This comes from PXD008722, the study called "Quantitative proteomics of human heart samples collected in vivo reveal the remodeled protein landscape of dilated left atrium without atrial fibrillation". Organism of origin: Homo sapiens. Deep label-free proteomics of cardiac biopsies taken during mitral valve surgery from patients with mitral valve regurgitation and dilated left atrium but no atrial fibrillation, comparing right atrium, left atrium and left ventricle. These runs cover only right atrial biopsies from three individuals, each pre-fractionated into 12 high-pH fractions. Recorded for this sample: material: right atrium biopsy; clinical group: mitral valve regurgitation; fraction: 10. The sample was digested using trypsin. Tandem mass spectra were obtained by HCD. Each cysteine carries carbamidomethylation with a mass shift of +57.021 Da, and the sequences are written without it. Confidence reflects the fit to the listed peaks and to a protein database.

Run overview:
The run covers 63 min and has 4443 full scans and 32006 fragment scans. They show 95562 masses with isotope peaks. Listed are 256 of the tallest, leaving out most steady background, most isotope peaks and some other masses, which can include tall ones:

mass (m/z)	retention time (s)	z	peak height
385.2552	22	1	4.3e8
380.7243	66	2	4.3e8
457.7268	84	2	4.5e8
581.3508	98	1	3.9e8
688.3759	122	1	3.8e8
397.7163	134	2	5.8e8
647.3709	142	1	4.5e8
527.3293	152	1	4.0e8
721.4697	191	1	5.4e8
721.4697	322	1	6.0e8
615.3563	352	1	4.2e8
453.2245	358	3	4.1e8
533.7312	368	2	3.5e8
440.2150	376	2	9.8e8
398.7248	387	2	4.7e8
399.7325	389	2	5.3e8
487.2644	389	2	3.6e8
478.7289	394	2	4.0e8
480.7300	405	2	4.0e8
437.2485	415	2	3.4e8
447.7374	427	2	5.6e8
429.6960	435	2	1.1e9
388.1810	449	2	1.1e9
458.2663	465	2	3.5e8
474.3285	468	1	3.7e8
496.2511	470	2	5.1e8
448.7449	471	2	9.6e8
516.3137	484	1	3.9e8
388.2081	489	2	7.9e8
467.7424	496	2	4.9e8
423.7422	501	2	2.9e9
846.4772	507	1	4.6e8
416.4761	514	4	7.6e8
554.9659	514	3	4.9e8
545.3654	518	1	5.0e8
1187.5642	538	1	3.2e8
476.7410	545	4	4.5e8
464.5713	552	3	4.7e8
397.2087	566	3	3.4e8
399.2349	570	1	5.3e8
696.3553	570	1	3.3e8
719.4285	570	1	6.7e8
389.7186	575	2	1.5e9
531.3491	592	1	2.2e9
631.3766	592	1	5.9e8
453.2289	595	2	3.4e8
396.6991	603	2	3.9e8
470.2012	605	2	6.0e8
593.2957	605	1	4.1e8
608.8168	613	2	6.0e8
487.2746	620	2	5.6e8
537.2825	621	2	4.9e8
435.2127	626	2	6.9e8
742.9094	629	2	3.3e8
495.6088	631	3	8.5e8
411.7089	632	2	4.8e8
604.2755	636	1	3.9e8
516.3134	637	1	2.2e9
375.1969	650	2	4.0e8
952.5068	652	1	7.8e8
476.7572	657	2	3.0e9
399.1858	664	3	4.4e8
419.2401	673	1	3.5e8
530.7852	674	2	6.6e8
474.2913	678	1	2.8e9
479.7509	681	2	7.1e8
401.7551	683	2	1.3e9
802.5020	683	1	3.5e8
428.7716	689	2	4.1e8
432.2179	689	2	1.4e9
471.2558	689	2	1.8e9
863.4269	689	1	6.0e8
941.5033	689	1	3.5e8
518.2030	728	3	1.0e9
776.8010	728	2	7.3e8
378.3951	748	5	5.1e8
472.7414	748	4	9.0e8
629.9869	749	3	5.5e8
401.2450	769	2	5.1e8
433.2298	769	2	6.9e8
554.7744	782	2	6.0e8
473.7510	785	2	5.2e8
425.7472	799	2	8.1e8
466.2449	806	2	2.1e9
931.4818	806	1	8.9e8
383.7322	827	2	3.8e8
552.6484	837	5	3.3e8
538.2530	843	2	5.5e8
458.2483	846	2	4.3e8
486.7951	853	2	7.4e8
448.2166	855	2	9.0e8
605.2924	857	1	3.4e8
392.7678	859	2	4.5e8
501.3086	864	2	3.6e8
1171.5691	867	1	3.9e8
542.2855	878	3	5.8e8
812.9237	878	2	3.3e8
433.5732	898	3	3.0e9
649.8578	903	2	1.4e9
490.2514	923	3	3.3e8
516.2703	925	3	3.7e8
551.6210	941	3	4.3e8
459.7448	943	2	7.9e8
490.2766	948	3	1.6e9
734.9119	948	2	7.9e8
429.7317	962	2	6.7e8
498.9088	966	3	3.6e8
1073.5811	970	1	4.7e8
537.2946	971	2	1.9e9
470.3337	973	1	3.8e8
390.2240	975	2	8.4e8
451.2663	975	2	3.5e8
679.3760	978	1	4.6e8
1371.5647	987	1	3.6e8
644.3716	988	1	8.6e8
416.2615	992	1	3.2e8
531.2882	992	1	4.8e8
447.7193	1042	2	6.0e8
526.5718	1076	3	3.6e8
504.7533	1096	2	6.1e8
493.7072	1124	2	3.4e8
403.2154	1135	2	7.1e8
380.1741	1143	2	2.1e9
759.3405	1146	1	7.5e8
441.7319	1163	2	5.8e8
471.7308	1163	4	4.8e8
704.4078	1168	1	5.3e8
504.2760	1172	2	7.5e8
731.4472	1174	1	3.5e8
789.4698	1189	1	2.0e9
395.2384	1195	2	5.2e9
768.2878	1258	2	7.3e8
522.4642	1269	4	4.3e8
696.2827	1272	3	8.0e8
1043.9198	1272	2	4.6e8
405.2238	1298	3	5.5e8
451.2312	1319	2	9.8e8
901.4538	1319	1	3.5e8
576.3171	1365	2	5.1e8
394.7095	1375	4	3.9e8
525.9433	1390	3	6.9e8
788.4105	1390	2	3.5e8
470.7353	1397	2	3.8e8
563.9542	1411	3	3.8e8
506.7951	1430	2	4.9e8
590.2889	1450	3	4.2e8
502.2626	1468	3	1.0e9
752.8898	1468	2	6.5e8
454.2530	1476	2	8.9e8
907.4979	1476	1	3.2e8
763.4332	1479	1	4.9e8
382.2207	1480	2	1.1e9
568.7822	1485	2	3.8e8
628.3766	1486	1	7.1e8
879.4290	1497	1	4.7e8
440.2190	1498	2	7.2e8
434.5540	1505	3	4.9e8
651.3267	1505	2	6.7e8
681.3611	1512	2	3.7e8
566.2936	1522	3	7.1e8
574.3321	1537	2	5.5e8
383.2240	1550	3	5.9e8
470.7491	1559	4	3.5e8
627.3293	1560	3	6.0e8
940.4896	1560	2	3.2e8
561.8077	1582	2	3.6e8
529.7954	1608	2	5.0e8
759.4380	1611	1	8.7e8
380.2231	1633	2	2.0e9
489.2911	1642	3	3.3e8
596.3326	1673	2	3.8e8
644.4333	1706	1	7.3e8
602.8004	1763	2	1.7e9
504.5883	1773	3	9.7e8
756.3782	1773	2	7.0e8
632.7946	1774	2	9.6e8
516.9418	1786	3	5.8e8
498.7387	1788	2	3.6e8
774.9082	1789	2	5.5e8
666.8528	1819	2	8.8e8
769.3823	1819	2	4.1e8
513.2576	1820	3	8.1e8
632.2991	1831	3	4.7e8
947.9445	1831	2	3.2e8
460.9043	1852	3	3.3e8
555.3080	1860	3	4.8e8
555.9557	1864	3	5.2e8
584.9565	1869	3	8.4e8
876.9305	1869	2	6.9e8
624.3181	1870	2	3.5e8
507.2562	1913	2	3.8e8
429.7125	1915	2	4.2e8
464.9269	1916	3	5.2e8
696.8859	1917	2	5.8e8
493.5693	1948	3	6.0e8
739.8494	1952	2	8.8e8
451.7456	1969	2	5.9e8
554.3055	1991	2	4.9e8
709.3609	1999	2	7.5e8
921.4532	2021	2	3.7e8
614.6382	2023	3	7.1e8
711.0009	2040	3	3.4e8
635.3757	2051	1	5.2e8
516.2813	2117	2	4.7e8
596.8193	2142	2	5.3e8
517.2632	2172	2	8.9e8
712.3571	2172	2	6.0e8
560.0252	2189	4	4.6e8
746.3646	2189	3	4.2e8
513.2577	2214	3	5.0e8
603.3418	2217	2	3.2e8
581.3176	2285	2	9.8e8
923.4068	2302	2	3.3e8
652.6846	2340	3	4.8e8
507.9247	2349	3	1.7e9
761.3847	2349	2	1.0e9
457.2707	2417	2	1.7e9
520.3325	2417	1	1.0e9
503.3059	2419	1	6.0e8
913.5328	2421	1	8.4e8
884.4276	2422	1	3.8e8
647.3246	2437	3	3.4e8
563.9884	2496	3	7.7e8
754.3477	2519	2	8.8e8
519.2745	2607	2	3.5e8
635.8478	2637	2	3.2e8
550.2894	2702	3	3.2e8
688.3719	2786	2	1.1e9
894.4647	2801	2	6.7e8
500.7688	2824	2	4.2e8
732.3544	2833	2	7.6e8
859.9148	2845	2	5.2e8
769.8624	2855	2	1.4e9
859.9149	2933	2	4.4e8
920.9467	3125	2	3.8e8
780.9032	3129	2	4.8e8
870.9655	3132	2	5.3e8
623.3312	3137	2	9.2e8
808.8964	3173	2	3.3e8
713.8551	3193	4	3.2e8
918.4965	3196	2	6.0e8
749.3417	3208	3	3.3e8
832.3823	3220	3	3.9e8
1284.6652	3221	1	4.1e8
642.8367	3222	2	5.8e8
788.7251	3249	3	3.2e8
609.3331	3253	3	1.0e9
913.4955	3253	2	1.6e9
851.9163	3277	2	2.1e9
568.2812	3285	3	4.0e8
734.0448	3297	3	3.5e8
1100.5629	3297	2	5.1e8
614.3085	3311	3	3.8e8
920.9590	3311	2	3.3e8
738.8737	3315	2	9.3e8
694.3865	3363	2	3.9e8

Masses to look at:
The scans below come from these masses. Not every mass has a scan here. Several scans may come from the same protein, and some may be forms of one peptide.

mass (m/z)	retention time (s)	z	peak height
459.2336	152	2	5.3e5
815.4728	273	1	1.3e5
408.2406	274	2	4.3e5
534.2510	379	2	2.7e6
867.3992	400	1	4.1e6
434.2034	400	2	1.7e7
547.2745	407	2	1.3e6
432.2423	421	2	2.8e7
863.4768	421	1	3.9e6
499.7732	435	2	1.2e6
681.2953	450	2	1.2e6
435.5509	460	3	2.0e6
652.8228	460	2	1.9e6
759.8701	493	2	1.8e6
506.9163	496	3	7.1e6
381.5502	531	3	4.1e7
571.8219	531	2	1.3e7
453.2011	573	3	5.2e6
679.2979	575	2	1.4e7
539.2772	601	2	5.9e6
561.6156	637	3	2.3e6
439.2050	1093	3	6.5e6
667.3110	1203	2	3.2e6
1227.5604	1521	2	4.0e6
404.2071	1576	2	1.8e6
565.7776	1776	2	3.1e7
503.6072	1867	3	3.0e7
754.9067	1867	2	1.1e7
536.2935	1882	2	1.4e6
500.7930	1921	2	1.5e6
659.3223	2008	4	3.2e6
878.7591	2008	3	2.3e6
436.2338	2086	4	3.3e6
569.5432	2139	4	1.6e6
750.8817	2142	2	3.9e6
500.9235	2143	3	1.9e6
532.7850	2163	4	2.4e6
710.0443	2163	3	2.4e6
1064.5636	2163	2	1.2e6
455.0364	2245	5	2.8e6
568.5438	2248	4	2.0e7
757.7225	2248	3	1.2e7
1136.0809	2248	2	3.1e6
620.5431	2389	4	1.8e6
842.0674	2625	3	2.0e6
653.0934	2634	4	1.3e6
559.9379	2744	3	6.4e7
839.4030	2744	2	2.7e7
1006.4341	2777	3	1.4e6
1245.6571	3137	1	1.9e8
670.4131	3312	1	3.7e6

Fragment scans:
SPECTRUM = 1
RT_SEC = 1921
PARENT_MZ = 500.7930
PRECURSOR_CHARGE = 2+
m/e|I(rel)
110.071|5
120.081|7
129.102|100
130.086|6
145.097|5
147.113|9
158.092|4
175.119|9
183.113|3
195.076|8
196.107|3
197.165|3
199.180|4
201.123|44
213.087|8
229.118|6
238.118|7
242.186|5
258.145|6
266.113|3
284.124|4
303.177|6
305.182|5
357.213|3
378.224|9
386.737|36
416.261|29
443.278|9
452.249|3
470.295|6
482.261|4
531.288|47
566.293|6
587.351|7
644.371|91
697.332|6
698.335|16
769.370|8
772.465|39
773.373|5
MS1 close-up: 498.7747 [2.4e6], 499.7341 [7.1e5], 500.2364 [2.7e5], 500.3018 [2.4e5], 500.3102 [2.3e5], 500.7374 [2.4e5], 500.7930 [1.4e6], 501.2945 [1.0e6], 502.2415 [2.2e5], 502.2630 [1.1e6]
Proposed peptide: KLDLEGIGR [35%]; else KLVEDALGR [25%]
Different peptides fit this precursor.
Fragment assignments for the leading candidate:
ion	m/z
y1-NH3+	158.092
y1+	175.119
b2+	242.186
b3+	357.213
b4+	470.295
y5+	531.288
y6+	644.371

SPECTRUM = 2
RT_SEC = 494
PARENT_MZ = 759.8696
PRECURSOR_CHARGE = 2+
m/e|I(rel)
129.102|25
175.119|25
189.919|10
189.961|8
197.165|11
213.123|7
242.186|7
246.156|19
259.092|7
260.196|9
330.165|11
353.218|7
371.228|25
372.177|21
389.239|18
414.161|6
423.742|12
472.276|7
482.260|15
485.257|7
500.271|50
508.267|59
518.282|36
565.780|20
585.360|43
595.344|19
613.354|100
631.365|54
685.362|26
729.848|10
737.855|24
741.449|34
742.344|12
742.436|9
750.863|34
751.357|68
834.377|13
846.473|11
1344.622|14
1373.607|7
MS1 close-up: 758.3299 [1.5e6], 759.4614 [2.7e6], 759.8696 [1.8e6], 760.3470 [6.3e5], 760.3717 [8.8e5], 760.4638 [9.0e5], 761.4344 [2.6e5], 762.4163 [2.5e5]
Proposed peptide: KMEDSSRPSTPQR [90%]
From: Leiomodin-2 (LMOD2, Q6P5Q4)
Fragment assignments:
ion	m/z
y1+	175.119
y9++	508.267
y10++	565.780
y6+	685.362
prec-H2O++	750.863
prec-NH3++	751.357
b7+	834.377
b12+	1344.622
y12-NH3+	1373.607

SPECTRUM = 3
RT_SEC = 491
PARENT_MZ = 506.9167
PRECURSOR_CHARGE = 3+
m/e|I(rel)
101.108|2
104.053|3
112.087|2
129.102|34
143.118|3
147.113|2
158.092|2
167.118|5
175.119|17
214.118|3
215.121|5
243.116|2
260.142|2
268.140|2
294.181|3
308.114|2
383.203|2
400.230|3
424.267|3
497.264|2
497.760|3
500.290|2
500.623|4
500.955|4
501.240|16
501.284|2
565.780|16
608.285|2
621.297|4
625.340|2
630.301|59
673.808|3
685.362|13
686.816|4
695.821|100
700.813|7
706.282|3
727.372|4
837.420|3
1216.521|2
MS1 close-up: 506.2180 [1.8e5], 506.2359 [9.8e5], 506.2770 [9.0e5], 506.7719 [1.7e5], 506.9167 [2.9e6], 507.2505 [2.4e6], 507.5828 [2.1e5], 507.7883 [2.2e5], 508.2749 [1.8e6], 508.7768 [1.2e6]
The same neutral mass as scan 2, in a different charge state and at about the same time. Recurring here: that scan's y1+, y6+ and y10++.
Proposed peptide: KMEDSSRPSTPQR [99%]
From: Leiomodin-2 (LMOD2, Q6P5Q4)
Fragment assignments:
ion	m/z
a1+	101.108
imm(M)	104.053
imm(R-NH3)	112.087
y1-NH3+	158.092
y1+	175.119
b2-NH3+	243.116
b2+	260.142
y3-NH3+	383.203
y3+	400.230
prec-NH3+++	501.240
y10++	565.780
y11-H2O++	621.297
y11++	630.301
y6+	685.362
y12-H2O++	686.816
y12++	695.821

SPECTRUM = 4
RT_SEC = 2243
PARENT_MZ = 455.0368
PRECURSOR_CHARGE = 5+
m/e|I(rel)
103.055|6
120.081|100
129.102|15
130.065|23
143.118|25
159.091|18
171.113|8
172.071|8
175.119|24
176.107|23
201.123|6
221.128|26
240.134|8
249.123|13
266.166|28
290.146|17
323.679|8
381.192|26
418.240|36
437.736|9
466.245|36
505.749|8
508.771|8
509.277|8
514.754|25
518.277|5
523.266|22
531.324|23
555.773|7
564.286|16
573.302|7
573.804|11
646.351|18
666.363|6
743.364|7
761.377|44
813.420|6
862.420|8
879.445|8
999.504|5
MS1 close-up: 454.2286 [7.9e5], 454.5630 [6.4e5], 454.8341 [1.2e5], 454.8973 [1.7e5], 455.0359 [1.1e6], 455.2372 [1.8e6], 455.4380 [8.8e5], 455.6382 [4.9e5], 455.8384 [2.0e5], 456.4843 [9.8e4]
Proposed peptide: FTGIKHEWQVNGLDDIKDR [99%]
From: Cofilin-2 (CFL2, Q9Y281)
Fragment assignments:
ion	m/z
imm(F)	120.081
int. GI-CO	143.118
imm(W)	159.091
int. GI	171.113
int. NG	172.071
y1+	175.119
a2+	221.128
b2+	249.123
y4++	266.166
y2+	290.146
y5++	323.679
y6++	381.192
y3+	418.240
y7++	437.736
y8++	466.245
y9-NH3++	514.754
y9++	523.266
y4+	531.324
b9-NH3++	555.773
b9++	564.286
y5+	646.351
y6-H2O+	743.364
y6+	761.377
b7+	813.420
b8+	999.504

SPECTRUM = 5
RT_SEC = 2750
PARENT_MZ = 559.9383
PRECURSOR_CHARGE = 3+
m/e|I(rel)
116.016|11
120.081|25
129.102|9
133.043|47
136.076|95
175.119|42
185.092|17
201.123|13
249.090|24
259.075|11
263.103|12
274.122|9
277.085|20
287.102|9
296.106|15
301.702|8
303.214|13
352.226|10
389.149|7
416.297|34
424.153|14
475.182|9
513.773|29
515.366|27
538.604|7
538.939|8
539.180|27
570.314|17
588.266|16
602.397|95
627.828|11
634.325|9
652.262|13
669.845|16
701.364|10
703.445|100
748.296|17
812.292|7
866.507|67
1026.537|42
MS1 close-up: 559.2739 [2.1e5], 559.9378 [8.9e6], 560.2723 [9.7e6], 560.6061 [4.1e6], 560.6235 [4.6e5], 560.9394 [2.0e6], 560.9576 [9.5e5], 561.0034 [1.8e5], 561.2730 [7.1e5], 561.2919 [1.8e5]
Proposed peptide: M(ox)EFDICYTSVLKR [99%]
From: Phosphoglycerate mutase 2 (PGAM2, P15259)
Fragment assignments:
ion	m/z
imm(F)	120.081
imm(C(cam))	133.043
imm(Y)	136.076
y1+	175.119
a2+	249.090
b2-H2O+	259.075
int. FD	263.103
int. IC	274.122
b2+	277.085
y5++	301.702
y2+	303.214
y6++	352.226
int. DIC	389.149
y3+	416.297
b3+	424.153
b4-CH4SO+	475.182
y8++	513.773
y4+	515.366
prec-CH4SO+++	538.604
prec-CH4SO+++ isotope	538.939
b4+	539.180
y9++	570.314
b5-CH4SO+	588.266
y5+	602.397
y10++	627.828
b5+	652.262
y11++	701.364
y6+	703.445
b6-CH4SO+	748.296
b6+	812.292
y7+	866.507
y8+	1026.537

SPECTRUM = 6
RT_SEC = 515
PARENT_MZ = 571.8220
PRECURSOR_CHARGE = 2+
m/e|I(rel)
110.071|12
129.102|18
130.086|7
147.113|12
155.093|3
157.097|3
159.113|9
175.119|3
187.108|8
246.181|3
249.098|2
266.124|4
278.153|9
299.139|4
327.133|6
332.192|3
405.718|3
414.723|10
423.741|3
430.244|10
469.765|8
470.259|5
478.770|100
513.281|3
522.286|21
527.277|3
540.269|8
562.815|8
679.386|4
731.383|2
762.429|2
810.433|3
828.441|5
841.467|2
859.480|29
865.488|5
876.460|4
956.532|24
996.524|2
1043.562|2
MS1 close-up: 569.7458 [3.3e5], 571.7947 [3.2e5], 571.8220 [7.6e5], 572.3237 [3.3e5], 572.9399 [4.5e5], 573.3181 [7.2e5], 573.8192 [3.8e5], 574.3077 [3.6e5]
Proposed peptide: VSPPKRAEMK [99%]
From: NADH dehydrogenase [ubiquinone] iron-sulfur protein 2, mitochondrial (NDUFS2, O75306)
Fragment assignments:
ion	m/z
y1-H2O+	129.102
y1-NH3+	130.086
y1+	147.113
a2+	159.113
b2+	187.108
y2+	278.153
y7++	430.244
y8-H2O++	469.765
y8-NH3++	470.259
y8++	478.770
y9-H2O++	513.281
y9++	522.286
prec-H2O++	562.815
int. PPKRAE	679.386
y6+	762.429
y7-H2O+	841.467
y7+	859.480
b8+	865.488
y8+	956.532
b9+	996.524
y9+	1043.562

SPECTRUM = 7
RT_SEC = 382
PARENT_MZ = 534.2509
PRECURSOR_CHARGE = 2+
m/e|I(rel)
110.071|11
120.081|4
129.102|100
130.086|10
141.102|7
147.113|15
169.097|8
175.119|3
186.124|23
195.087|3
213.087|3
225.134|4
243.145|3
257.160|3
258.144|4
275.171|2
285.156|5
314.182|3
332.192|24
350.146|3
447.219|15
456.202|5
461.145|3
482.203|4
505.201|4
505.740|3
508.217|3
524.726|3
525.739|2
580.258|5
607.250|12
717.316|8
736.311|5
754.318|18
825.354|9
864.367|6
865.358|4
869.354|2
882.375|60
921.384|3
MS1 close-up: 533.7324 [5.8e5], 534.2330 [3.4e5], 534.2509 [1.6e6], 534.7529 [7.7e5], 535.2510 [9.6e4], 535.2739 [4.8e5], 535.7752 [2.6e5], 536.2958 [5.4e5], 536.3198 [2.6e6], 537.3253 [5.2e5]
Proposed peptide: GKGAFCN(deam)GQK [99%]
From: Inositol monophosphatase 1 (IMPA1, P29218)
Fragment assignments:
ion	m/z
imm(F)	120.081
y1-H2O+	129.102
y1-NH3+	130.086
y1+	147.113
b2-NH3+	169.097
b2+	186.124
b3-H2O+	225.134
b3+	243.145
y2-H2O+	257.160
y2-NH3+	258.144
y2+	275.171
b4+	314.182
y3+	332.192
y4+	447.219
int. CN(deam)GQ	461.145
y9++	505.740
prec-NH3++	525.739
y5+	607.250
b7+	736.311
y6+	754.318
y7+	825.354
y8-NH3+	865.358
y8+	882.375
b9+	921.384

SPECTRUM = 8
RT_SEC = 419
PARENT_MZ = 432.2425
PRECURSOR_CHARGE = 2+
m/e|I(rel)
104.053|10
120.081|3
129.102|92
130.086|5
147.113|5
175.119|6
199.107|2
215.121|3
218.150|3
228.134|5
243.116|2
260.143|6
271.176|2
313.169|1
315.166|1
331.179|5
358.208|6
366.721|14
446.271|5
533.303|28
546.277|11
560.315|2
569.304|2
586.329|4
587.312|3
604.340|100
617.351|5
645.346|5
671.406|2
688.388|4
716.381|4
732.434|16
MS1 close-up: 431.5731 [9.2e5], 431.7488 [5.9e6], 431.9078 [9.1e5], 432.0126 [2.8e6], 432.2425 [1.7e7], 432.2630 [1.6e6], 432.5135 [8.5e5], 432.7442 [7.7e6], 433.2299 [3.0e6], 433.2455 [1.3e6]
Proposed peptide: MKASGTLR [99%]
From: Large ribosomal subunit protein eL20 (RPL18A, Q02543)
Fragment assignments:
ion	m/z
imm(M)	104.053
y1+	175.119
b2-NH3+	243.116
b2+	260.143
y2-NH3+	271.176
b3-H2O+	313.169
b3+	331.179
y7-NH3++	358.208
y7++	366.721
y4+	446.271
y5+	533.303
y6-H2O+	586.329
y6-NH3+	587.312
y6+	604.340
y7+	732.434

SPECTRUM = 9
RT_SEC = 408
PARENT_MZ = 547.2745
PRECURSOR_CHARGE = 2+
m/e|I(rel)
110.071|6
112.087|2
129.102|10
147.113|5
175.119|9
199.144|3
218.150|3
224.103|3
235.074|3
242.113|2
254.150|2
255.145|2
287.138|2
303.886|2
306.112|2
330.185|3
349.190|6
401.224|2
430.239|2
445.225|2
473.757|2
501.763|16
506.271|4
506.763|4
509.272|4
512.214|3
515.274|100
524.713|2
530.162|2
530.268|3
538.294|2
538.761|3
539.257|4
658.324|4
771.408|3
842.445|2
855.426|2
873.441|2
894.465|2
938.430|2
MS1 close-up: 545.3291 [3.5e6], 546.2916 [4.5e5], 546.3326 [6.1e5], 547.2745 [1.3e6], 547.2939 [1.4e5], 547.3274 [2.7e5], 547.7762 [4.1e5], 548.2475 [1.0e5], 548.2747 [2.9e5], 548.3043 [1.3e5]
Proposed peptide: M(ox)SALQESRR [99%]
From: Dystrobrevin alpha (DTNA, Q9Y4J8) (or a close relative)
Fragment assignments:
ion	m/z
imm(R-NH3)	112.087
y1+	175.119
b2+	235.074
b3-CH4SO+	242.113
b3+	306.112
y3-NH3+	401.224
y7++	430.239
y8++	473.757
prec-CH4SO++	515.274
y4-NH3+	530.268
prec-NH3++	538.761
y5-NH3+	658.324
y6-NH3+	771.408
y7-NH3+	842.445
b8-CH4SO+	855.426

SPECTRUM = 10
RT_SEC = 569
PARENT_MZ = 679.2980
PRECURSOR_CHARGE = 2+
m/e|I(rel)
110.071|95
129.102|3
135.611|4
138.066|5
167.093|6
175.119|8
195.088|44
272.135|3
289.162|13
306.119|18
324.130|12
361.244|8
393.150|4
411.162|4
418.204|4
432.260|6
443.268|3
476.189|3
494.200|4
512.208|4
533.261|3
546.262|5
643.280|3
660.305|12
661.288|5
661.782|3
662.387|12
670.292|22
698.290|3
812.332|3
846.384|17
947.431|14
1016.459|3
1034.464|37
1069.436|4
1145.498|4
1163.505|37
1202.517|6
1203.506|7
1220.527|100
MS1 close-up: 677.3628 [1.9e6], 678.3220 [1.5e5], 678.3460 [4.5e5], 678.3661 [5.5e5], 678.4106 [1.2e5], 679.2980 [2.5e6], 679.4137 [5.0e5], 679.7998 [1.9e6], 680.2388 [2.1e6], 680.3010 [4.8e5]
Proposed peptide: HGESTWNQENR [99%]
From: Phosphoglycerate mutase 2 (PGAM2, P15259)
Fragment assignments:
ion	m/z
imm(H)	110.071
a2+	167.093
y1+	175.119
b2+	195.088
y2-NH3+	272.135
y2+	289.162
b3-H2O+	306.119
b3+	324.130
b4-H2O+	393.150
b4+	411.162
y3+	418.204
b5-H2O+	494.200
b5+	512.208
y4+	546.262
y5-NH3+	643.280
y5+	660.305
prec-H2O++	670.292
b6+	698.290
b7+	812.332
y6+	846.384
y7+	947.431
y8-H2O+	1016.459
y8+	1034.464
b9+	1069.436
y9-H2O+	1145.498
y9+	1163.505
y10-H2O+	1202.517
y10-NH3+	1203.506
y10+	1220.527

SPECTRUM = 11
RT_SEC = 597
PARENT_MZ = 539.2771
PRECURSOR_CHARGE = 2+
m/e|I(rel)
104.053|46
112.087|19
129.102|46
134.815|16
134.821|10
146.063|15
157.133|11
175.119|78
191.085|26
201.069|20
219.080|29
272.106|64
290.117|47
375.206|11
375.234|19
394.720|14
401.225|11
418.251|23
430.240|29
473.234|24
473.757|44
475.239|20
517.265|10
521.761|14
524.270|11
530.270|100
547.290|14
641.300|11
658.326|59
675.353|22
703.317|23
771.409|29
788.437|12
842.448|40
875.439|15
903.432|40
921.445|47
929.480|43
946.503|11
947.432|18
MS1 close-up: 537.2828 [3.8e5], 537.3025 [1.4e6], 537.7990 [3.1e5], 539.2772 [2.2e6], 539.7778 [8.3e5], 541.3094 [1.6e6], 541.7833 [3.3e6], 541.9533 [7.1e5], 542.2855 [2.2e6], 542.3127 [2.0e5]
Relative to scan 9, this peptide measures about 15.99 Da lighter. Recurring here: that scan's y1+, y7++ and y8++. Moved by the same mass: scan 9's b2+ to 219.080, b3+ to 290.117.
Proposed peptide: MSALQESRR [99%]
From: Dystrobrevin alpha (DTNA, Q9Y4J8) (or a close relative)
Fragment assignments:
ion	m/z
imm(M)	104.053
imm(R-NH3)	112.087
y1+	175.119
a2+	191.085
b2-H2O+	201.069
b2+	219.080
b3-H2O+	272.106
b3+	290.117
y6++	394.720
y3-NH3+	401.225
y3+	418.251
y7++	430.240
y8++	473.757
prec-H2O++	530.270
y4+	547.290
y5-NH3+	658.326
y5+	675.353
y6-NH3+	771.409
y6+	788.437
y7-NH3+	842.448
a8+	875.439
b8+	903.432
y8-NH3+	929.480
y8+	946.503

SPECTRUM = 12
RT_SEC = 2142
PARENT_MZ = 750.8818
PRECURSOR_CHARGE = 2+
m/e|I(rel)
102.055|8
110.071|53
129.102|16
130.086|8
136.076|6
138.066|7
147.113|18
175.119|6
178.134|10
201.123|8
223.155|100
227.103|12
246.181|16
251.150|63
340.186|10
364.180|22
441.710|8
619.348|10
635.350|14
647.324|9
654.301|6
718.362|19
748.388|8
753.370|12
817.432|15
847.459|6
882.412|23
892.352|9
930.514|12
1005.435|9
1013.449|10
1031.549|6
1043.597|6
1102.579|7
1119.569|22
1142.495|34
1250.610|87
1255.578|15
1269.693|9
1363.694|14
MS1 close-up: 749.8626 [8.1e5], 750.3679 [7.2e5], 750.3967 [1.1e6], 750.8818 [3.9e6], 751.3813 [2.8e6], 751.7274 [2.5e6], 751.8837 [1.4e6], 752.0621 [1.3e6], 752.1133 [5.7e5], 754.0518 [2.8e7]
Proposed peptide: HIMGSQVEMEIVK [99%]
From: Leiomodin-2 (LMOD2, Q6P5Q4)
Fragment assignments:
ion	m/z
imm(E)	102.055
imm(H)	110.071
y1-H2O+	129.102
y1-NH3+	130.086
y1+	147.113
a2+	223.155
y2+	246.181
b2+	251.150
b3-H2O+	364.180
b8++	441.710
y5+	619.348
b6+	654.301
y6+	748.388
b7+	753.370
y7+	847.459
b8+	882.412
b9+	1013.449
y10+	1119.569
b10+	1142.495
y11+	1250.610
b11+	1255.578
y12+	1363.694

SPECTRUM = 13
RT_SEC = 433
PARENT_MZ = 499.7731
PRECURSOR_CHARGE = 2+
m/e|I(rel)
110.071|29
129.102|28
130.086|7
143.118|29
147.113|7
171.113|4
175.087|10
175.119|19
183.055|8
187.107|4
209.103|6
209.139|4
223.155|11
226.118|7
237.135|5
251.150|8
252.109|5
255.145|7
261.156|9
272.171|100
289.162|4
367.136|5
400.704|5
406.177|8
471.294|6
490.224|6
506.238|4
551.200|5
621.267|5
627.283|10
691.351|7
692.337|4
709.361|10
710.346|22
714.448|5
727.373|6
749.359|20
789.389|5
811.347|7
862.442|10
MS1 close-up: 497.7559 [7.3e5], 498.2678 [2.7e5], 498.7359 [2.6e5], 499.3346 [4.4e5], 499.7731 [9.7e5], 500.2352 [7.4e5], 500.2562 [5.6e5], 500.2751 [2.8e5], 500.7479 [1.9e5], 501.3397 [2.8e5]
Proposed peptide: QAGLNKDPR [90%]
From: Rho guanine nucleotide exchange factor 37 (ARHGEF37, A1IGU5)
Fragment assignments:
ion	m/z
y1+	175.119
y2-NH3+	255.145
y2+	272.171
b7-H2O+	709.361
b7-NH3+	710.346
b7+	727.373
Likely also present: HLKDEMAR (2+), giving b2+ 251.150, y4+ 506.238, y5+ 621.267, y6+ 749.359, y7+ 862.442

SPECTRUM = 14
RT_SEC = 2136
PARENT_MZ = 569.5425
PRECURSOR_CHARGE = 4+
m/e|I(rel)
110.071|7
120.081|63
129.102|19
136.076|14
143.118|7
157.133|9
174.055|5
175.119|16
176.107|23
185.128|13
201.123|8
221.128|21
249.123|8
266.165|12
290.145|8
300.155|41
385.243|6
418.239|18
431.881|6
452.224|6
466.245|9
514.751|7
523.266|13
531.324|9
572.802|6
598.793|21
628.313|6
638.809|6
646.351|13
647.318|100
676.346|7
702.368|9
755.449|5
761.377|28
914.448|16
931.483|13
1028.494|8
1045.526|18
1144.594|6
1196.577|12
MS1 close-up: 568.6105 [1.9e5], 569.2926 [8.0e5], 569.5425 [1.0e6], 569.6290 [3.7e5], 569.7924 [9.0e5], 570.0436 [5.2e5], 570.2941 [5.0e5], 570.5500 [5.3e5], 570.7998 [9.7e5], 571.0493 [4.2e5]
Against scan 4, the neutral mass is about 3.99 Da heavier. Recurring here: scan 4's y2+, y3+, y4+, y4++, y5+, y6+, y8++ and y9++.
Proposed peptide: FTGIKHEW(kyn)QVNGLDDIKDR [75%]
From: Cofilin-2 (CFL2, Q9Y281), if the peptide is right
Fragment assignments:
ion	m/z
imm(H)	110.071
imm(F)	120.081
y1+	175.119
a2+	221.128
b2+	249.123
y4++	266.165
y2+	290.145
y3+	418.239
y8++	466.245
y9-NH3++	514.751
y9++	523.266
y4+	531.324
y10++	572.802
y11-NH3++	628.313
y5+	646.351
y17+++	676.346
y6+	761.377
y8-NH3+	914.448
y8+	931.483
y9-NH3+	1028.494
y9+	1045.526
y10+	1144.594

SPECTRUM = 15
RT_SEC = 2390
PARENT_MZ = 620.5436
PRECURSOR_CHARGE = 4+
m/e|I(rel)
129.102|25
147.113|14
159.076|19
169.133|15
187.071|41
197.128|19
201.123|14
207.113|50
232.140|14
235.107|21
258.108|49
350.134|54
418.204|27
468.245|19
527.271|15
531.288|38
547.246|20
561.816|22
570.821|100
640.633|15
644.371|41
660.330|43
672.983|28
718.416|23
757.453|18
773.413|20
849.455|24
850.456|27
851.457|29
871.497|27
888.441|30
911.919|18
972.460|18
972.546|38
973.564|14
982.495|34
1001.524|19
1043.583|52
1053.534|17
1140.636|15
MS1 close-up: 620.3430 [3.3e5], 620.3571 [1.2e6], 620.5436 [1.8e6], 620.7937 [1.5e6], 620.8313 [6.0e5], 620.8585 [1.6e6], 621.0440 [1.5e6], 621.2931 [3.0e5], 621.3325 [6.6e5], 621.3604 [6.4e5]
Proposed peptide: SFDIPPPPM(ox)DEKHPYYN(deam)SISK [65%]
From: Phosphoglycerate mutase 2 (PGAM2, P15259), if the peptide is right
Fragment assignments:
ion	m/z
y1-H2O+	129.102
y1+	147.113
a2+	207.113
b2+	235.107
b3+	350.134
y16+++	640.633
y17+++	672.983
y15++	911.919
y8+	972.460

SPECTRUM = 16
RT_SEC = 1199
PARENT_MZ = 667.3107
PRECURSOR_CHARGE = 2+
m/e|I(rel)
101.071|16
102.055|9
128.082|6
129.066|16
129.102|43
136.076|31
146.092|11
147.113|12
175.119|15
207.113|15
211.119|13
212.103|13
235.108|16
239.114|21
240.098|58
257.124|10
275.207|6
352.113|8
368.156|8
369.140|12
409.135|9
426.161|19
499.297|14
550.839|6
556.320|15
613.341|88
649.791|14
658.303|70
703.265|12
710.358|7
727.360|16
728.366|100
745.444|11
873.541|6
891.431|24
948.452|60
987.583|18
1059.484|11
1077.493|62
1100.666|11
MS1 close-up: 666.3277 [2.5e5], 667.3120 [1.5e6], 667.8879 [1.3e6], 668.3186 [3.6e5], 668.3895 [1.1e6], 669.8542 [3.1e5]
Proposed peptide: QQEGYDGGPNLR [99%]
From: Leiomodin-2 (LMOD2, Q6P5Q4)
Fragment assignments:
ion	m/z
a1+	101.071
imm(E)	102.055
imm(Y)	136.076
y1+	175.119
int. PN	212.103
b2-H2O+	239.114
b2-NH3+	240.098
b2+	257.124
b3-H2O+	368.156
b3-NH3+	369.140
b4-NH3+	426.161
y4+	499.297
y5+	556.320
y6+	613.341
prec-H2O++	658.303
b6-H2O+	703.265
y7-H2O+	710.358
y7+	728.366
y8+	891.431
y9+	948.452
y10-H2O+	1059.484
y10+	1077.493
Likely also present: AYINKVEELKK (2+), giving y1+ 147.113, b2+ 235.108, y2+ 275.207, y6+ 745.444, y7+ 873.541, y8+ 987.583, y9+ 1100.666

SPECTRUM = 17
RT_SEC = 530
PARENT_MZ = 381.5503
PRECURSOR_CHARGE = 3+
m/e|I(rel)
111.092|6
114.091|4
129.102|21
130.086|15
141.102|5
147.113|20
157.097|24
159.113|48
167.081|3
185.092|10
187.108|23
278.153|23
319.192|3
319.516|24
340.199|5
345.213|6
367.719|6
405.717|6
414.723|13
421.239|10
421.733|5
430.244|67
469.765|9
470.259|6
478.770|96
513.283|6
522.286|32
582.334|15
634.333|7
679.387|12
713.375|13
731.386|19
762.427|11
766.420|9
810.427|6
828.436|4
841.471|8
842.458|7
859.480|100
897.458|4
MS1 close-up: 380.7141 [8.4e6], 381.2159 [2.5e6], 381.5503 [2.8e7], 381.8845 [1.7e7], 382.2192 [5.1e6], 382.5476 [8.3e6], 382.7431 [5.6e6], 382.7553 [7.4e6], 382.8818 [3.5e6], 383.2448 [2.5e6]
Same neutral mass as scan 6, in a different charge state and at about the same time. The peaks in common include that scan's b2+, y1+, y2+, y6+, y7+, y7++, y8++ and y9++.
Proposed peptide: VSPPKRAEMK [99%]
From: NADH dehydrogenase [ubiquinone] iron-sulfur protein 2, mitochondrial (NDUFS2, O75306)
Fragment assignments:
ion	m/z
y1-H2O+	129.102
y1-NH3+	130.086
y1+	147.113
int. SP-CO	157.097
a2+	159.113
int. SP-H2O	167.081
int. SP	185.092
b2+	187.108
y2+	278.153
y8+++	319.516
y7-H2O++	421.239
y7-NH3++	421.733
y7++	430.244
y8-H2O++	469.765
y8-NH3++	470.259
y8++	478.770
y9-H2O++	513.283
y9++	522.286
int. PKRAE	582.334
y5+	634.333
int. PPKRAE	679.387
int. PKRAEM	713.375
y6+	762.427
y7-H2O+	841.471
y7-NH3+	842.458
y7+	859.480

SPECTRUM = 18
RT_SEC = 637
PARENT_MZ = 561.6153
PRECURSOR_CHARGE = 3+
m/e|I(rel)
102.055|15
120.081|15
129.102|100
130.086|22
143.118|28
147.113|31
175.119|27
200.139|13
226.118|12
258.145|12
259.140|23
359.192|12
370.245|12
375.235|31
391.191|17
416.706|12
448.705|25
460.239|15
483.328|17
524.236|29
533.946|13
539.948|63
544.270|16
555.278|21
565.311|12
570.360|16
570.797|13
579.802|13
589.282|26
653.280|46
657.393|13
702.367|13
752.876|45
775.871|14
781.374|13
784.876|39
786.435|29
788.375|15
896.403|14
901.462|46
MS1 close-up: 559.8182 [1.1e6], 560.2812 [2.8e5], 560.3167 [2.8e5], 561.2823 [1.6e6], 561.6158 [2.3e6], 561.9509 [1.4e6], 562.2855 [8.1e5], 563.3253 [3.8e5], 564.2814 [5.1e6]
Proposed peptide: IVQQAKEMTETM(ox)EK with an M+1 precursor [50%]
From: Unconventional myosin-Va (MYO5A, Q9Y4I1), if the peptide is right
Fragment assignments:
ion	m/z
imm(E)	102.055
y1-H2O+	129.102
y1-NH3+	130.086
y1+	147.113
y2-H2O+	258.145
y3-CH4SO+	359.192
y4-CH4SO+	460.239
y4+	524.236
prec-H2O+++	555.278
b10-H2O++	570.797
b10++	579.802
y5-CH4SO+	589.282
y5+	653.280
y13-H2O++	775.871
y13++	784.876

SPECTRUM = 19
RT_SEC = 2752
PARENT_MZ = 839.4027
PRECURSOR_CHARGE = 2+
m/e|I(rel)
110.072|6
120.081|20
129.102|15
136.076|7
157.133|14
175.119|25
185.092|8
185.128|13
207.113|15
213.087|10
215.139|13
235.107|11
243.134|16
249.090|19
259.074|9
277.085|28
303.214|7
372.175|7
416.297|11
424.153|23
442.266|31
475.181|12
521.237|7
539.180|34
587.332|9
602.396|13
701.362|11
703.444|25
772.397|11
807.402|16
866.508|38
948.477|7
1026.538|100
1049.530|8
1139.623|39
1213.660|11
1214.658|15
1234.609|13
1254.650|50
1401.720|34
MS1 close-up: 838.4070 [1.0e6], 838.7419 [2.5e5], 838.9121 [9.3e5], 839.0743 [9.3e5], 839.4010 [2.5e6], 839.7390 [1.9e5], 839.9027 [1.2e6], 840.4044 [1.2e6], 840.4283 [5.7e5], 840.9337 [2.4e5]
Same neutral mass as scan 5, at another charge and at about the same time. Recurring here: scan 5's y1+, y2+, y3+, y5+, y6+, y7+, y8+ and y11++.
Proposed peptide: M(ox)EFDICYTSVLKR [99%]
From: Phosphoglycerate mutase 2 (PGAM2, P15259)
Fragment assignments:
ion	m/z
imm(F)	120.081
imm(Y)	136.076
y1+	175.119
b2-CH4SO+	213.087
a2+	249.090
b2-H2O+	259.074
b2+	277.085
y2+	303.214
y3+	416.297
b3+	424.153
b4-CH4SO+	475.181
b4+	539.180
y5+	602.396
y11++	701.362
y6+	703.444
prec-CH4SO++	807.402
y7+	866.508
y8+	1026.538
y9+	1139.623
y10+	1254.650
y11+	1401.720
Likely also present: LEEAGGATSVQIEMNK (2+), giving b2+ 243.134, b3+ 372.175, y4+ 521.237, y8+ 948.477, y9+ 1049.530, y12+ 1234.609

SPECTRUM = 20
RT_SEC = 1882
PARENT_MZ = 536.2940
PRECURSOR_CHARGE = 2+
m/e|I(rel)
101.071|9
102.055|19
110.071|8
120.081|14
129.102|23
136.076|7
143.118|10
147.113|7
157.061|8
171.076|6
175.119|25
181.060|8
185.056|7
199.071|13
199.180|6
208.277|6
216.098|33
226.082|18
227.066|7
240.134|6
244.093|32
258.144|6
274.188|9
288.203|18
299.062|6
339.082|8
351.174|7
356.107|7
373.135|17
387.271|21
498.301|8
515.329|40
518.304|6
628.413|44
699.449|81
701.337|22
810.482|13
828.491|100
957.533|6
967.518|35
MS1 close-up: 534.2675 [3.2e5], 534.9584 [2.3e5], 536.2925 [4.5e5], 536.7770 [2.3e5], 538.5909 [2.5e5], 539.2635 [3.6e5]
Proposed peptide: NEEALQVLR [99%]
From: Coiled-coil domain-containing protein 69 (CCDC69, A6NI79)
Fragment assignments:
ion	m/z
imm(Q)	101.071
imm(E)	102.055
y1+	175.119
a2+	216.098
b2-H2O+	226.082
b2-NH3+	227.066
b2+	244.093
y2+	288.203
b3-NH3+	356.107
b3+	373.135
y3+	387.271
y4-NH3+	498.301
y4+	515.329
y5+	628.413
y6+	699.449
y7-H2O+	810.482
y7+	828.491
y8+	957.533

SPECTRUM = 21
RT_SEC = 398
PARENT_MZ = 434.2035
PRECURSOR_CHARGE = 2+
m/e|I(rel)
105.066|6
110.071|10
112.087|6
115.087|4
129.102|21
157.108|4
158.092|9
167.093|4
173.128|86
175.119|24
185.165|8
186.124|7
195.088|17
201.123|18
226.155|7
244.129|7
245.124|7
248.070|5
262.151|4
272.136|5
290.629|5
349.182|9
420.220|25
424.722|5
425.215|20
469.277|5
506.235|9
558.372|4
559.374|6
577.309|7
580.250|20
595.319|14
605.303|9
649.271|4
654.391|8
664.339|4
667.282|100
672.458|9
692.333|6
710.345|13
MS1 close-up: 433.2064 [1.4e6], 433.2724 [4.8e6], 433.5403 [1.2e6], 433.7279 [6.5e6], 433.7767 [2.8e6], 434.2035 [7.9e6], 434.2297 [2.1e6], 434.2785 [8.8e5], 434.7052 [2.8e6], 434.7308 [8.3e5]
Proposed peptide: SLSCASSR [99%]
From: Dystrobrevin alpha (DTNA, Q9Y4J8)
Fragment assignments:
ion	m/z
imm(R-NH3)	112.087
y1-H2O+	157.108
y1-NH3+	158.092
a2+	173.128
y1+	175.119
b2+	201.123
y2-NH3+	245.124
int. SC	248.070
y2+	262.151
y5++	290.629
y3+	349.182
y4+	420.220
y5+	580.250
y6-H2O+	649.271
y6+	667.282

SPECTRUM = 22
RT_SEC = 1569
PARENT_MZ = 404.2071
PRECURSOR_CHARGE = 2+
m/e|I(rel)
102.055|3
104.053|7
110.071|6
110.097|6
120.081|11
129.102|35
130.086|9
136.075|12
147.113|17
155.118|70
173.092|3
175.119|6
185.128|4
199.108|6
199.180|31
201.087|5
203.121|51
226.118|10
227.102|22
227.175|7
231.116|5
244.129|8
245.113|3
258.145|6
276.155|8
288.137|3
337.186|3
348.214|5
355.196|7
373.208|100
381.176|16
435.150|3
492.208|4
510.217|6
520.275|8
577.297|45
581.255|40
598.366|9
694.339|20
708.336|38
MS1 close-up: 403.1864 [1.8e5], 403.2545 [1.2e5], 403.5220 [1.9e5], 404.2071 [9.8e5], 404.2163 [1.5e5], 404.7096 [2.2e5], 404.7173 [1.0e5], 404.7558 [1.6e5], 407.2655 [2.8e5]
Proposed peptide: VMGFPEK [99%]
From: Intermembrane lipid transfer protein VPS13C (VPS13C, Q709C8)
Fragment assignments:
ion	m/z
imm(E)	102.055
imm(M)	104.053
imm(F)	120.081
y1-H2O+	129.102
y1-NH3+	130.086
y1+	147.113
int. PE-CO	199.108
a2+	203.121
int. PE	227.102
b2+	231.116
y2-H2O+	258.145
y2+	276.155
b3+	288.137
y3-H2O+	355.196
y3+	373.208
y4+	520.275
y5+	577.297
y6+	708.336

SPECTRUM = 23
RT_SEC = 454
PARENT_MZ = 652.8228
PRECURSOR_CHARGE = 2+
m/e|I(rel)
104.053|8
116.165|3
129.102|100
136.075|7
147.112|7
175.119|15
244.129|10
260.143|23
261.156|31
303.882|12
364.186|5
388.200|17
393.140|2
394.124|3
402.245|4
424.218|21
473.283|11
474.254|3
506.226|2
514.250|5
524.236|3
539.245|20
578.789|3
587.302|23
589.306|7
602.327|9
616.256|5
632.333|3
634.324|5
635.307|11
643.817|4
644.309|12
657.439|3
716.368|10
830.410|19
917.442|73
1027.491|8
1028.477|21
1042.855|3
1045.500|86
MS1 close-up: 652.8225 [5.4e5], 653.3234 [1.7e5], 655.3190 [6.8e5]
Proposed peptide: MKQSNNEANLR [99%]
From: Programmed cell death 6-interacting protein (PDCD6IP, Q8WUM4)
Fragment assignments:
ion	m/z
imm(M)	104.053
y1+	175.119
b2+	260.143
b3+	388.200
y3+	402.245
y4+	473.283
y9-H2O++	514.250
y10-NH3++	578.789
y10++	587.302
y5+	602.327
prec-H2O++	643.817
prec-NH3++	644.309
y6+	716.368
y7+	830.410
y8+	917.442
y9-H2O+	1027.491
y9-NH3+	1028.477
y9+	1045.500

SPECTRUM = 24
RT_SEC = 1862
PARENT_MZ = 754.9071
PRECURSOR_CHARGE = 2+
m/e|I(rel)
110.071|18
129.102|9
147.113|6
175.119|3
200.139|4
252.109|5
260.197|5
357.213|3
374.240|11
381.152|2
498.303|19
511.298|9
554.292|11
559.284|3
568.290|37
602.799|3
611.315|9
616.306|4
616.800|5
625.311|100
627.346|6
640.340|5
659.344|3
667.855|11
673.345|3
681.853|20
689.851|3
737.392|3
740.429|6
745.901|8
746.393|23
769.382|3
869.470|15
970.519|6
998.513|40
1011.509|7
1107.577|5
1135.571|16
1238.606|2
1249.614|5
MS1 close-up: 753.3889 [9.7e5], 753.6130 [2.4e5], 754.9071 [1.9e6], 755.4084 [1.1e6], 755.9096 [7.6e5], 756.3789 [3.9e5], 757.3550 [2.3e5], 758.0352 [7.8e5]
Proposed peptide: RILDEIEEHNIK [99%]
From: Septin-2 (SEPTIN2, Q15019)
Fragment assignments:
ion	m/z
imm(H)	110.071
y1-H2O+	129.102
y1+	147.113
int. HN	252.109
y2+	260.197
y3-NH3+	357.213
y3+	374.240
int. EHN	381.152
b4+	498.303
y4+	511.298
b9-H2O++	559.284
b9++	568.290
b10-H2O++	616.306
b10-NH3++	616.800
b10++	625.311
b5+	627.346
y5+	640.340
y11-H2O++	667.855
b11-NH3++	673.345
b11++	681.853
b6+	740.429
prec-H2O++	745.901
prec-NH3++	746.393
y6+	769.382
b7+	869.470
a8+	970.519
b8+	998.513
y8+	1011.509
a9+	1107.577
b9+	1135.571
b10+	1249.614

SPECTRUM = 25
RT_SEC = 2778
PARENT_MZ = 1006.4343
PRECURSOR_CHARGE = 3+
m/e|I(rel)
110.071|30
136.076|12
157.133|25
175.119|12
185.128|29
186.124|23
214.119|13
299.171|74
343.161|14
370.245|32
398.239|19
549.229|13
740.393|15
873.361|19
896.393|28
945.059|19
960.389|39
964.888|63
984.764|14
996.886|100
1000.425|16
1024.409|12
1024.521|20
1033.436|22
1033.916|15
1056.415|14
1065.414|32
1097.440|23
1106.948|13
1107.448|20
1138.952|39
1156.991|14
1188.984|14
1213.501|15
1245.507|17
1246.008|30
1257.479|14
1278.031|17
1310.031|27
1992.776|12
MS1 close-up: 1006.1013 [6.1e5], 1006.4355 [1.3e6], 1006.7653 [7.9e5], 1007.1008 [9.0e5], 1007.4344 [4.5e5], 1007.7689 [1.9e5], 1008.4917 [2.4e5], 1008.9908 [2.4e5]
Proposed peptide: LANVENVFHPVECSYCHSESM(ox)MGFR with an M+1 precursor [55%]; else LANVENVFHPVECSYCHSESMM(ox)GFR with an M+1 precursor [40%]
These differ only in where the modification sits.
From: Dystrobrevin alpha (DTNA, Q9Y4J8)
Fragment assignments for the leading candidate:
ion	m/z
imm(H)	110.071
imm(Y)	136.076
a2+	157.133
y1+	175.119
b2+	185.128
int. NV-CO	186.124
int. NV	214.119
b3+	299.171
int. NVE	343.161
a4+	370.245
b4+	398.239
y9++	549.229
b7+	740.393
y7+	873.361
y8-CH4SO+	896.393
y8+	960.389
y16-CH4SO++	964.888
prec-CH4SO+++	984.764
y16++	996.886
prec-NH3+++	1000.425
b9+	1024.521
y17-H2O++	1056.415
y17++	1065.414
y9+	1097.440
y18-CH4SO++	1106.948
y18-CH4SO++ isotope	1107.448
y18++	1138.952
y20-CH4SO++	1213.501
y20++	1245.507
y20++ isotope	1246.008
y10+	1257.479
y21-CH4SO++	1278.031
y21++	1310.031
y16+	1992.776

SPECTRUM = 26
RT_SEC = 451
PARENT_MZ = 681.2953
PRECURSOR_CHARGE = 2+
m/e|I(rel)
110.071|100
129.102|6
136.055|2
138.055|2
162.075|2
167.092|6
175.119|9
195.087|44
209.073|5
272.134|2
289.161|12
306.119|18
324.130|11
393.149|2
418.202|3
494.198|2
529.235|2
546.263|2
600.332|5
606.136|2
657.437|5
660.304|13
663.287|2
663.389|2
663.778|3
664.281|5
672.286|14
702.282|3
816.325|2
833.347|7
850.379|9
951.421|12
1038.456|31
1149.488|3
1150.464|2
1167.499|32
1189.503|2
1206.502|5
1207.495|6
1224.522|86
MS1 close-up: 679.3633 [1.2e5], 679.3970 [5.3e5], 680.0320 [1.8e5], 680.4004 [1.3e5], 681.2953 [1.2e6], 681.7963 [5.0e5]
Relative to scan 10, this peptide measures about 3.99 Da heavier. Recurring here: that scan's b2+, b3+, y1+, y2+, y3+, y4+ and y5+. Shifted by that mass: that scan's b6+ to 702.282, b7+ to 816.325, y6+ to 850.379, y7+ to 951.421, y8+ to 1038.456.
Proposed peptide: HGESTW(kyn)NQENR [90%]
From: Phosphoglycerate mutase 2 (PGAM2, P15259)
Fragment assignments:
ion	m/z
imm(H)	110.071
a2+	167.092
y1+	175.119
b2+	195.087
y2-NH3+	272.134
y2+	289.161
b3-H2O+	306.119
b3+	324.130
b4-H2O+	393.149
y3+	418.202
b5-H2O+	494.198
y4-NH3+	529.235
y4+	546.263
y5+	660.304
prec-H2O++	672.286
b6+	702.282
b7+	816.325
y6-NH3+	833.347
y6+	850.379
y7+	951.421
y8+	1038.456
y9-H2O+	1149.488
y9-NH3+	1150.464
y9+	1167.499
y10-H2O+	1206.502
y10-NH3+	1207.495
y10+	1224.522

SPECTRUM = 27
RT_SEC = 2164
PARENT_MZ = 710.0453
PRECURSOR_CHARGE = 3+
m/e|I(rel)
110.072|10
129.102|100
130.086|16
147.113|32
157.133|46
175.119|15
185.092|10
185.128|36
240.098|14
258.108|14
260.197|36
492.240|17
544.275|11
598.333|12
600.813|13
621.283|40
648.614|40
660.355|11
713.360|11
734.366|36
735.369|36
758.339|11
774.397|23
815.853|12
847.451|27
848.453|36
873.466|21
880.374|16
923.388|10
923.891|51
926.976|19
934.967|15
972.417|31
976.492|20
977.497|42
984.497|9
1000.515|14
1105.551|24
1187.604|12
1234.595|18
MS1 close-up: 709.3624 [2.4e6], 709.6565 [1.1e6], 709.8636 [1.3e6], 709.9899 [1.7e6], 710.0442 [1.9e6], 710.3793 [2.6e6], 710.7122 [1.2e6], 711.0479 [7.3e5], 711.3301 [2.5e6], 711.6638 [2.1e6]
Proposed peptide: KFTGIKHEWQVNGLDDIK [90%]
From: Cofilin-2 (CFL2, Q9Y281)
Fragment assignments:
ion	m/z
imm(H)	110.072
y1-H2O+	129.102
y1-NH3+	130.086
y1+	147.113
y2+	260.197
y6+	660.355
y7+	774.397
y8+	873.466
y16++	926.976
b16++	934.967
y9-NH3+	984.497
y17++	1000.515
y10+	1187.604
Likely also present: LAEQELIETSER (2+), giving y1+ 175.119, b2+ 185.128, y4+ 492.240, y5+ 621.283, y6+ 734.366, y7+ 847.451, y8+ 976.492

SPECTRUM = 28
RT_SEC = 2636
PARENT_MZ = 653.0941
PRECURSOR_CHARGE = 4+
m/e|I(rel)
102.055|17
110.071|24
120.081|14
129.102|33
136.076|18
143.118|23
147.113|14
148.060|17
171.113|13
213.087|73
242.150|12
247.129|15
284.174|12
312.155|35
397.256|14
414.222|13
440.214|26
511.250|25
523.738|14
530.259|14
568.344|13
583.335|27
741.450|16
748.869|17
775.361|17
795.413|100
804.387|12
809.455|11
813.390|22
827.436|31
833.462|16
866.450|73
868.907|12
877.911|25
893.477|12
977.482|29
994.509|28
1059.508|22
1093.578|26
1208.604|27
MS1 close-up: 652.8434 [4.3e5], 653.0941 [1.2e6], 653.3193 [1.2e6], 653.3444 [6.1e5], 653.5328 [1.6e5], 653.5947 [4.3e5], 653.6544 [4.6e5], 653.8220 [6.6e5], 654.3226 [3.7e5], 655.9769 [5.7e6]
Proposed peptide: VKLTLEGLEEDDDDRVSPTVLHK with an M+1 precursor [90%]
From: Glycerophosphocholine phosphodiesterase GPCPD1 (GPCPD1, Q9NPB8)
Fragment assignments:
ion	m/z
imm(E)	102.055
imm(H)	110.071
y1-H2O+	129.102
y1+	147.113
y2+	284.174
y3+	397.256
b7+	741.450
y13++	748.869
y14-H2O++	804.387
y14++	813.390
y15-H2O++	868.907
y15++	877.911

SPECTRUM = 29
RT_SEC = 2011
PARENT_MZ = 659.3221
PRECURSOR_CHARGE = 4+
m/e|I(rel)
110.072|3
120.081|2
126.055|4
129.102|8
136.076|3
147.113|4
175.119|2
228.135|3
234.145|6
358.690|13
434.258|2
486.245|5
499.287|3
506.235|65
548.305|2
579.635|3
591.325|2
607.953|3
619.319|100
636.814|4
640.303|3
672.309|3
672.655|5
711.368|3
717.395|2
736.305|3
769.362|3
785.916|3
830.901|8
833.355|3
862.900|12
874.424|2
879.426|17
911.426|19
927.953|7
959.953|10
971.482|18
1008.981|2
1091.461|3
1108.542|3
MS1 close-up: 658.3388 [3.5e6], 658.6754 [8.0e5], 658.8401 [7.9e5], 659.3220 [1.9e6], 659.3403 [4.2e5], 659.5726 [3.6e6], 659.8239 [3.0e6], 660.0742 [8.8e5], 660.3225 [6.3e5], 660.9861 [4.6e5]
Proposed peptide: RSFDIPPPPM(ox)DEKHPYYNSISK [99%]
From: Phosphoglycerate mutase 2 (PGAM2, P15259)
Fragment assignments:
ion	m/z
imm(H)	110.072
imm(F)	120.081
y1-H2O+	129.102
imm(Y)	136.076
y1+	147.113
y2+	234.145
b6++	358.690
y4+	434.258
y8++	486.245
b4+	506.235
y5+	548.305
a5+	591.325
y15+++	607.953
b5+	619.319
y16+++	640.303
y17+++	672.655
y6+	711.368
y14-CH4SO++	830.901
y14++	862.900
y7+	874.424
y15-CH4SO++	879.426
y15++	911.426
y16-CH4SO++	927.953
y16++	959.953
y8+	971.482
y9+	1108.542

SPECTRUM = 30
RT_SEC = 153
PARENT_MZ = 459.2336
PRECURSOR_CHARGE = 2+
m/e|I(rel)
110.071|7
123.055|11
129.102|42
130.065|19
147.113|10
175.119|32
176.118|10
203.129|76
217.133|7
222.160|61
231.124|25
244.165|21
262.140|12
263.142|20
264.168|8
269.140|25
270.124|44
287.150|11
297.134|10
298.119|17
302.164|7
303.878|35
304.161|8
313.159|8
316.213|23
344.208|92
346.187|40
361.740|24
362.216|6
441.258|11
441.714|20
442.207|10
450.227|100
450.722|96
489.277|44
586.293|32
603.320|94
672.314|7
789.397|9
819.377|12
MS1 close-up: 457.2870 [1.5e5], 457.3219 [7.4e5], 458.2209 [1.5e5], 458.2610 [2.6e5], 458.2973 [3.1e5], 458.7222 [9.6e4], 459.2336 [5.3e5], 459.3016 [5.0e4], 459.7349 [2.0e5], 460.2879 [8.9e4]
Proposed peptide: QWNGKER [98%]
From: Apoptosis-inducing factor 1, mitochondrial (AIFM1, O95831)
Fragment assignments:
ion	m/z
y1+	175.119
a2+	287.150
b2-H2O+	297.134
b2-NH3+	298.119
y5++	302.164
y2+	304.161
prec-H2O++	450.227
prec-NH3++	450.722
y4+	489.277
y5-NH3+	586.293
y5+	603.320
y6+	789.397

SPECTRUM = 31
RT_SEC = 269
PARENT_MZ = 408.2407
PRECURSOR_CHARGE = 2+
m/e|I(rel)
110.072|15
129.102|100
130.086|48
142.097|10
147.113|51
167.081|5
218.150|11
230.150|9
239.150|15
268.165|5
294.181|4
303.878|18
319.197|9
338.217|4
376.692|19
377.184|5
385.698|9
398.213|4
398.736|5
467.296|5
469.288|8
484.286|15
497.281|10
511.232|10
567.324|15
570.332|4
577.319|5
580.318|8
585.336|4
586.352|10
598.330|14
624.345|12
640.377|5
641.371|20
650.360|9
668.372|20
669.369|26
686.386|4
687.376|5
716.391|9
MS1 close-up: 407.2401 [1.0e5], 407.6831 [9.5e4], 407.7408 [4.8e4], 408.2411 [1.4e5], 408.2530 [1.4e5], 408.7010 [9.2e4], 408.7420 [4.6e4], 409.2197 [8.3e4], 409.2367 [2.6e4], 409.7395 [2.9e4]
Proposed peptide: RGPSVTAK [98%]
From: Peptidyl-prolyl cis-trans isomerase C (PPIC, P45877)
Fragment assignments:
ion	m/z
y1-H2O+	129.102
y1-NH3+	130.086
y1+	147.113
y2+	218.150
y3+	319.197
b4+	398.213
a5+	469.288
b5+	497.281
a6+	570.332
b6-H2O+	580.318
b6+	598.330
a7+	641.371
b7+	669.369

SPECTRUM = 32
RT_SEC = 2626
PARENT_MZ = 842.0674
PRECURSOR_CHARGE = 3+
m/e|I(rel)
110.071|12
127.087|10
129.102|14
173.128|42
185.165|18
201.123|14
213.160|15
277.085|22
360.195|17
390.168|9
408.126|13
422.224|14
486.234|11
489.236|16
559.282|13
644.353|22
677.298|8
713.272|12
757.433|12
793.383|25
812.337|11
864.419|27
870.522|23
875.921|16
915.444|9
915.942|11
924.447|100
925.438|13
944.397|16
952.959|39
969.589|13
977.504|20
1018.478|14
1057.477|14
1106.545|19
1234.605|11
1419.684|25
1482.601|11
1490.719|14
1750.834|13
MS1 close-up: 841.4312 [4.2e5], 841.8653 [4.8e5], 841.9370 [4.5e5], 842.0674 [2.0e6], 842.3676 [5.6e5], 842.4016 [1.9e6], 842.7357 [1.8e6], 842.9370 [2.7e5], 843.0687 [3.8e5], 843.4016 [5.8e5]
Proposed peptide: VLM(ox)EMGPPYAGQQELASFHSTSK [99%]
From: Alanine aminotransferase 1 (GPT, P24298)
Fragment assignments:
ion	m/z
imm(H)	110.071
y1-H2O+	129.102
a2+	185.165
b2+	213.160
int. M(ox)E	277.085
b3+	360.195
int. LM(ox)E	390.168
int. M(ox)EM	408.126
y4+	422.224
int. PPYAG	486.234
b4+	489.236
y5+	559.282
b6+	677.298
y7+	793.383
y8+	864.419
y16++	875.921
y17-H2O++	915.444
y17-NH3++	915.942
y17++	924.447
y18++	952.959
y9+	977.504
y19++	1018.478
y10+	1106.545
y11+	1234.605
y13+	1419.684
y14+	1490.719
y16+	1750.834

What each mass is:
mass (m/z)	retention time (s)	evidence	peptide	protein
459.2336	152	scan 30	QWNGKER	AIFM1
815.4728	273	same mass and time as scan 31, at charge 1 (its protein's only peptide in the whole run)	RGPSVTAK	PPIC (rests on one peptide)
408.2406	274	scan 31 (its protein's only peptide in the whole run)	RGPSVTAK	PPIC (rests on one peptide)
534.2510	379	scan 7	GKGAFCN(deam)GQK	IMPA1
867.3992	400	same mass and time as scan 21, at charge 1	SLSCASSR	DTNA
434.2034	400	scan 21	SLSCASSR	DTNA
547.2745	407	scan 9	M(ox)SALQESRR	DTNA (or a close relative)
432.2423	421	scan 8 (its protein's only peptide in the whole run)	MKASGTLR	RPL18A (rests on one peptide)
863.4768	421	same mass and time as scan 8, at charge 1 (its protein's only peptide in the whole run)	MKASGTLR	RPL18A (rests on one peptide)
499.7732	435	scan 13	QAGLNKDPR	ARHGEF37
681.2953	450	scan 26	HGESTW(kyn)NQENR	PGAM2
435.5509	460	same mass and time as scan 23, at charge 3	MKQSNNEANLR	PDCD6IP
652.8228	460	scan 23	MKQSNNEANLR	PDCD6IP
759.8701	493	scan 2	KMEDSSRPSTPQR	LMOD2
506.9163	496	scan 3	KMEDSSRPSTPQR	LMOD2
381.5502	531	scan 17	VSPPKRAEMK	NDUFS2
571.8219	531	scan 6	VSPPKRAEMK	NDUFS2
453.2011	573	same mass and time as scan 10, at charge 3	HGESTWNQENR	PGAM2
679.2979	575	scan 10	HGESTWNQENR	PGAM2
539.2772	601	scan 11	MSALQESRR	DTNA (or a close relative)
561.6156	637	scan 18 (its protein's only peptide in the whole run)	IVQQAKEMTETM(ox)EK with an M+1 precursor (only a guess)	MYO5A, if the peptide is right (rests on one peptide)
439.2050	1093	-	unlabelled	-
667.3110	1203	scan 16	QQEGYDGGPNLR	LMOD2
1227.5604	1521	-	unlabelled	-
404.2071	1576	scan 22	VMGFPEK	VPS13C
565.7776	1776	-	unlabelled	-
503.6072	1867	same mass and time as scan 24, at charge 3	RILDEIEEHNIK	SEPTIN2
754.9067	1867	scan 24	RILDEIEEHNIK	SEPTIN2
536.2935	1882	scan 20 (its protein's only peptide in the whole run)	NEEALQVLR	CCDC69 (rests on one peptide)
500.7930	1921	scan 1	KLDLEGIGR (only a guess)	-
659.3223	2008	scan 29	RSFDIPPPPM(ox)DEKHPYYNSISK	PGAM2
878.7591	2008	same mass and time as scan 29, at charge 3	RSFDIPPPPM(ox)DEKHPYYNSISK	PGAM2
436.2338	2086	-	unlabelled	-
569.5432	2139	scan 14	FTGIKHEW(kyn)QVNGLDDIKDR (uncertain)	CFL2, if the peptide is right
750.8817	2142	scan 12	HIMGSQVEMEIVK	LMOD2
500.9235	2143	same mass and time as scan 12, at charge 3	HIMGSQVEMEIVK	LMOD2
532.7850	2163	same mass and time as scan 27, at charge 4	KFTGIKHEWQVNGLDDIK	CFL2
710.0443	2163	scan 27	KFTGIKHEWQVNGLDDIK	CFL2
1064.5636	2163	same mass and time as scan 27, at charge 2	KFTGIKHEWQVNGLDDIK	CFL2
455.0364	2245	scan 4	FTGIKHEWQVNGLDDIKDR	CFL2
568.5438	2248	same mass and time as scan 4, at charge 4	FTGIKHEWQVNGLDDIKDR	CFL2
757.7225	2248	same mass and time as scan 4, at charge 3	FTGIKHEWQVNGLDDIKDR	CFL2
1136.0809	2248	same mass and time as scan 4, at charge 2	FTGIKHEWQVNGLDDIKDR	CFL2
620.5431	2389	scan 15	SFDIPPPPM(ox)DEKHPYYN(deam)SISK (uncertain)	PGAM2, if the peptide is right
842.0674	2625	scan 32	VLM(ox)EMGPPYAGQQELASFHSTSK	GPT
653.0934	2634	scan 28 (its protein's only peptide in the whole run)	VKLTLEGLEEDDDDRVSPTVLHK with an M+1 precursor	GPCPD1 (rests on one peptide)
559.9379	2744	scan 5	M(ox)EFDICYTSVLKR	PGAM2
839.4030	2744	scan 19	M(ox)EFDICYTSVLKR	PGAM2
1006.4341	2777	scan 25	LANVENVFHPVECSYCHSESM(ox)MGFR with an M+1 precursor (site uncertain)	DTNA
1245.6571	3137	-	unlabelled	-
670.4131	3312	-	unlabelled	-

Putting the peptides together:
- Scans 2, 3, 12 and 16: 3 peptides of Leiomodin-2 (LMOD2, Q6P5Q4). These scans cover residues 308-320, 365-376 and 507-519 of its 547 residues.
- Scans 4 and 27: 2 peptides of Cofilin-2 (CFL2, Q9Y281). These scans cover residues 127-146 of its 166 residues. Scan 14 may belong here too.
- Scans 5, 10, 19, 26 and 29: 3 peptides of Phosphoglycerate mutase 2 (PGAM2, P15259). These scans cover residues 11-21, 50-62 and 117-138 of its 253 residues. Scan 15 may belong here too.
- Scans 9, 11, 21 and 25: 3 peptides of Dystrobrevin alpha (DTNA, Q9Y4J8). These scans cover residues 231-255, 306-313 and 532-540 of its 743 residues. 1 of the peptides could also come from a close relative.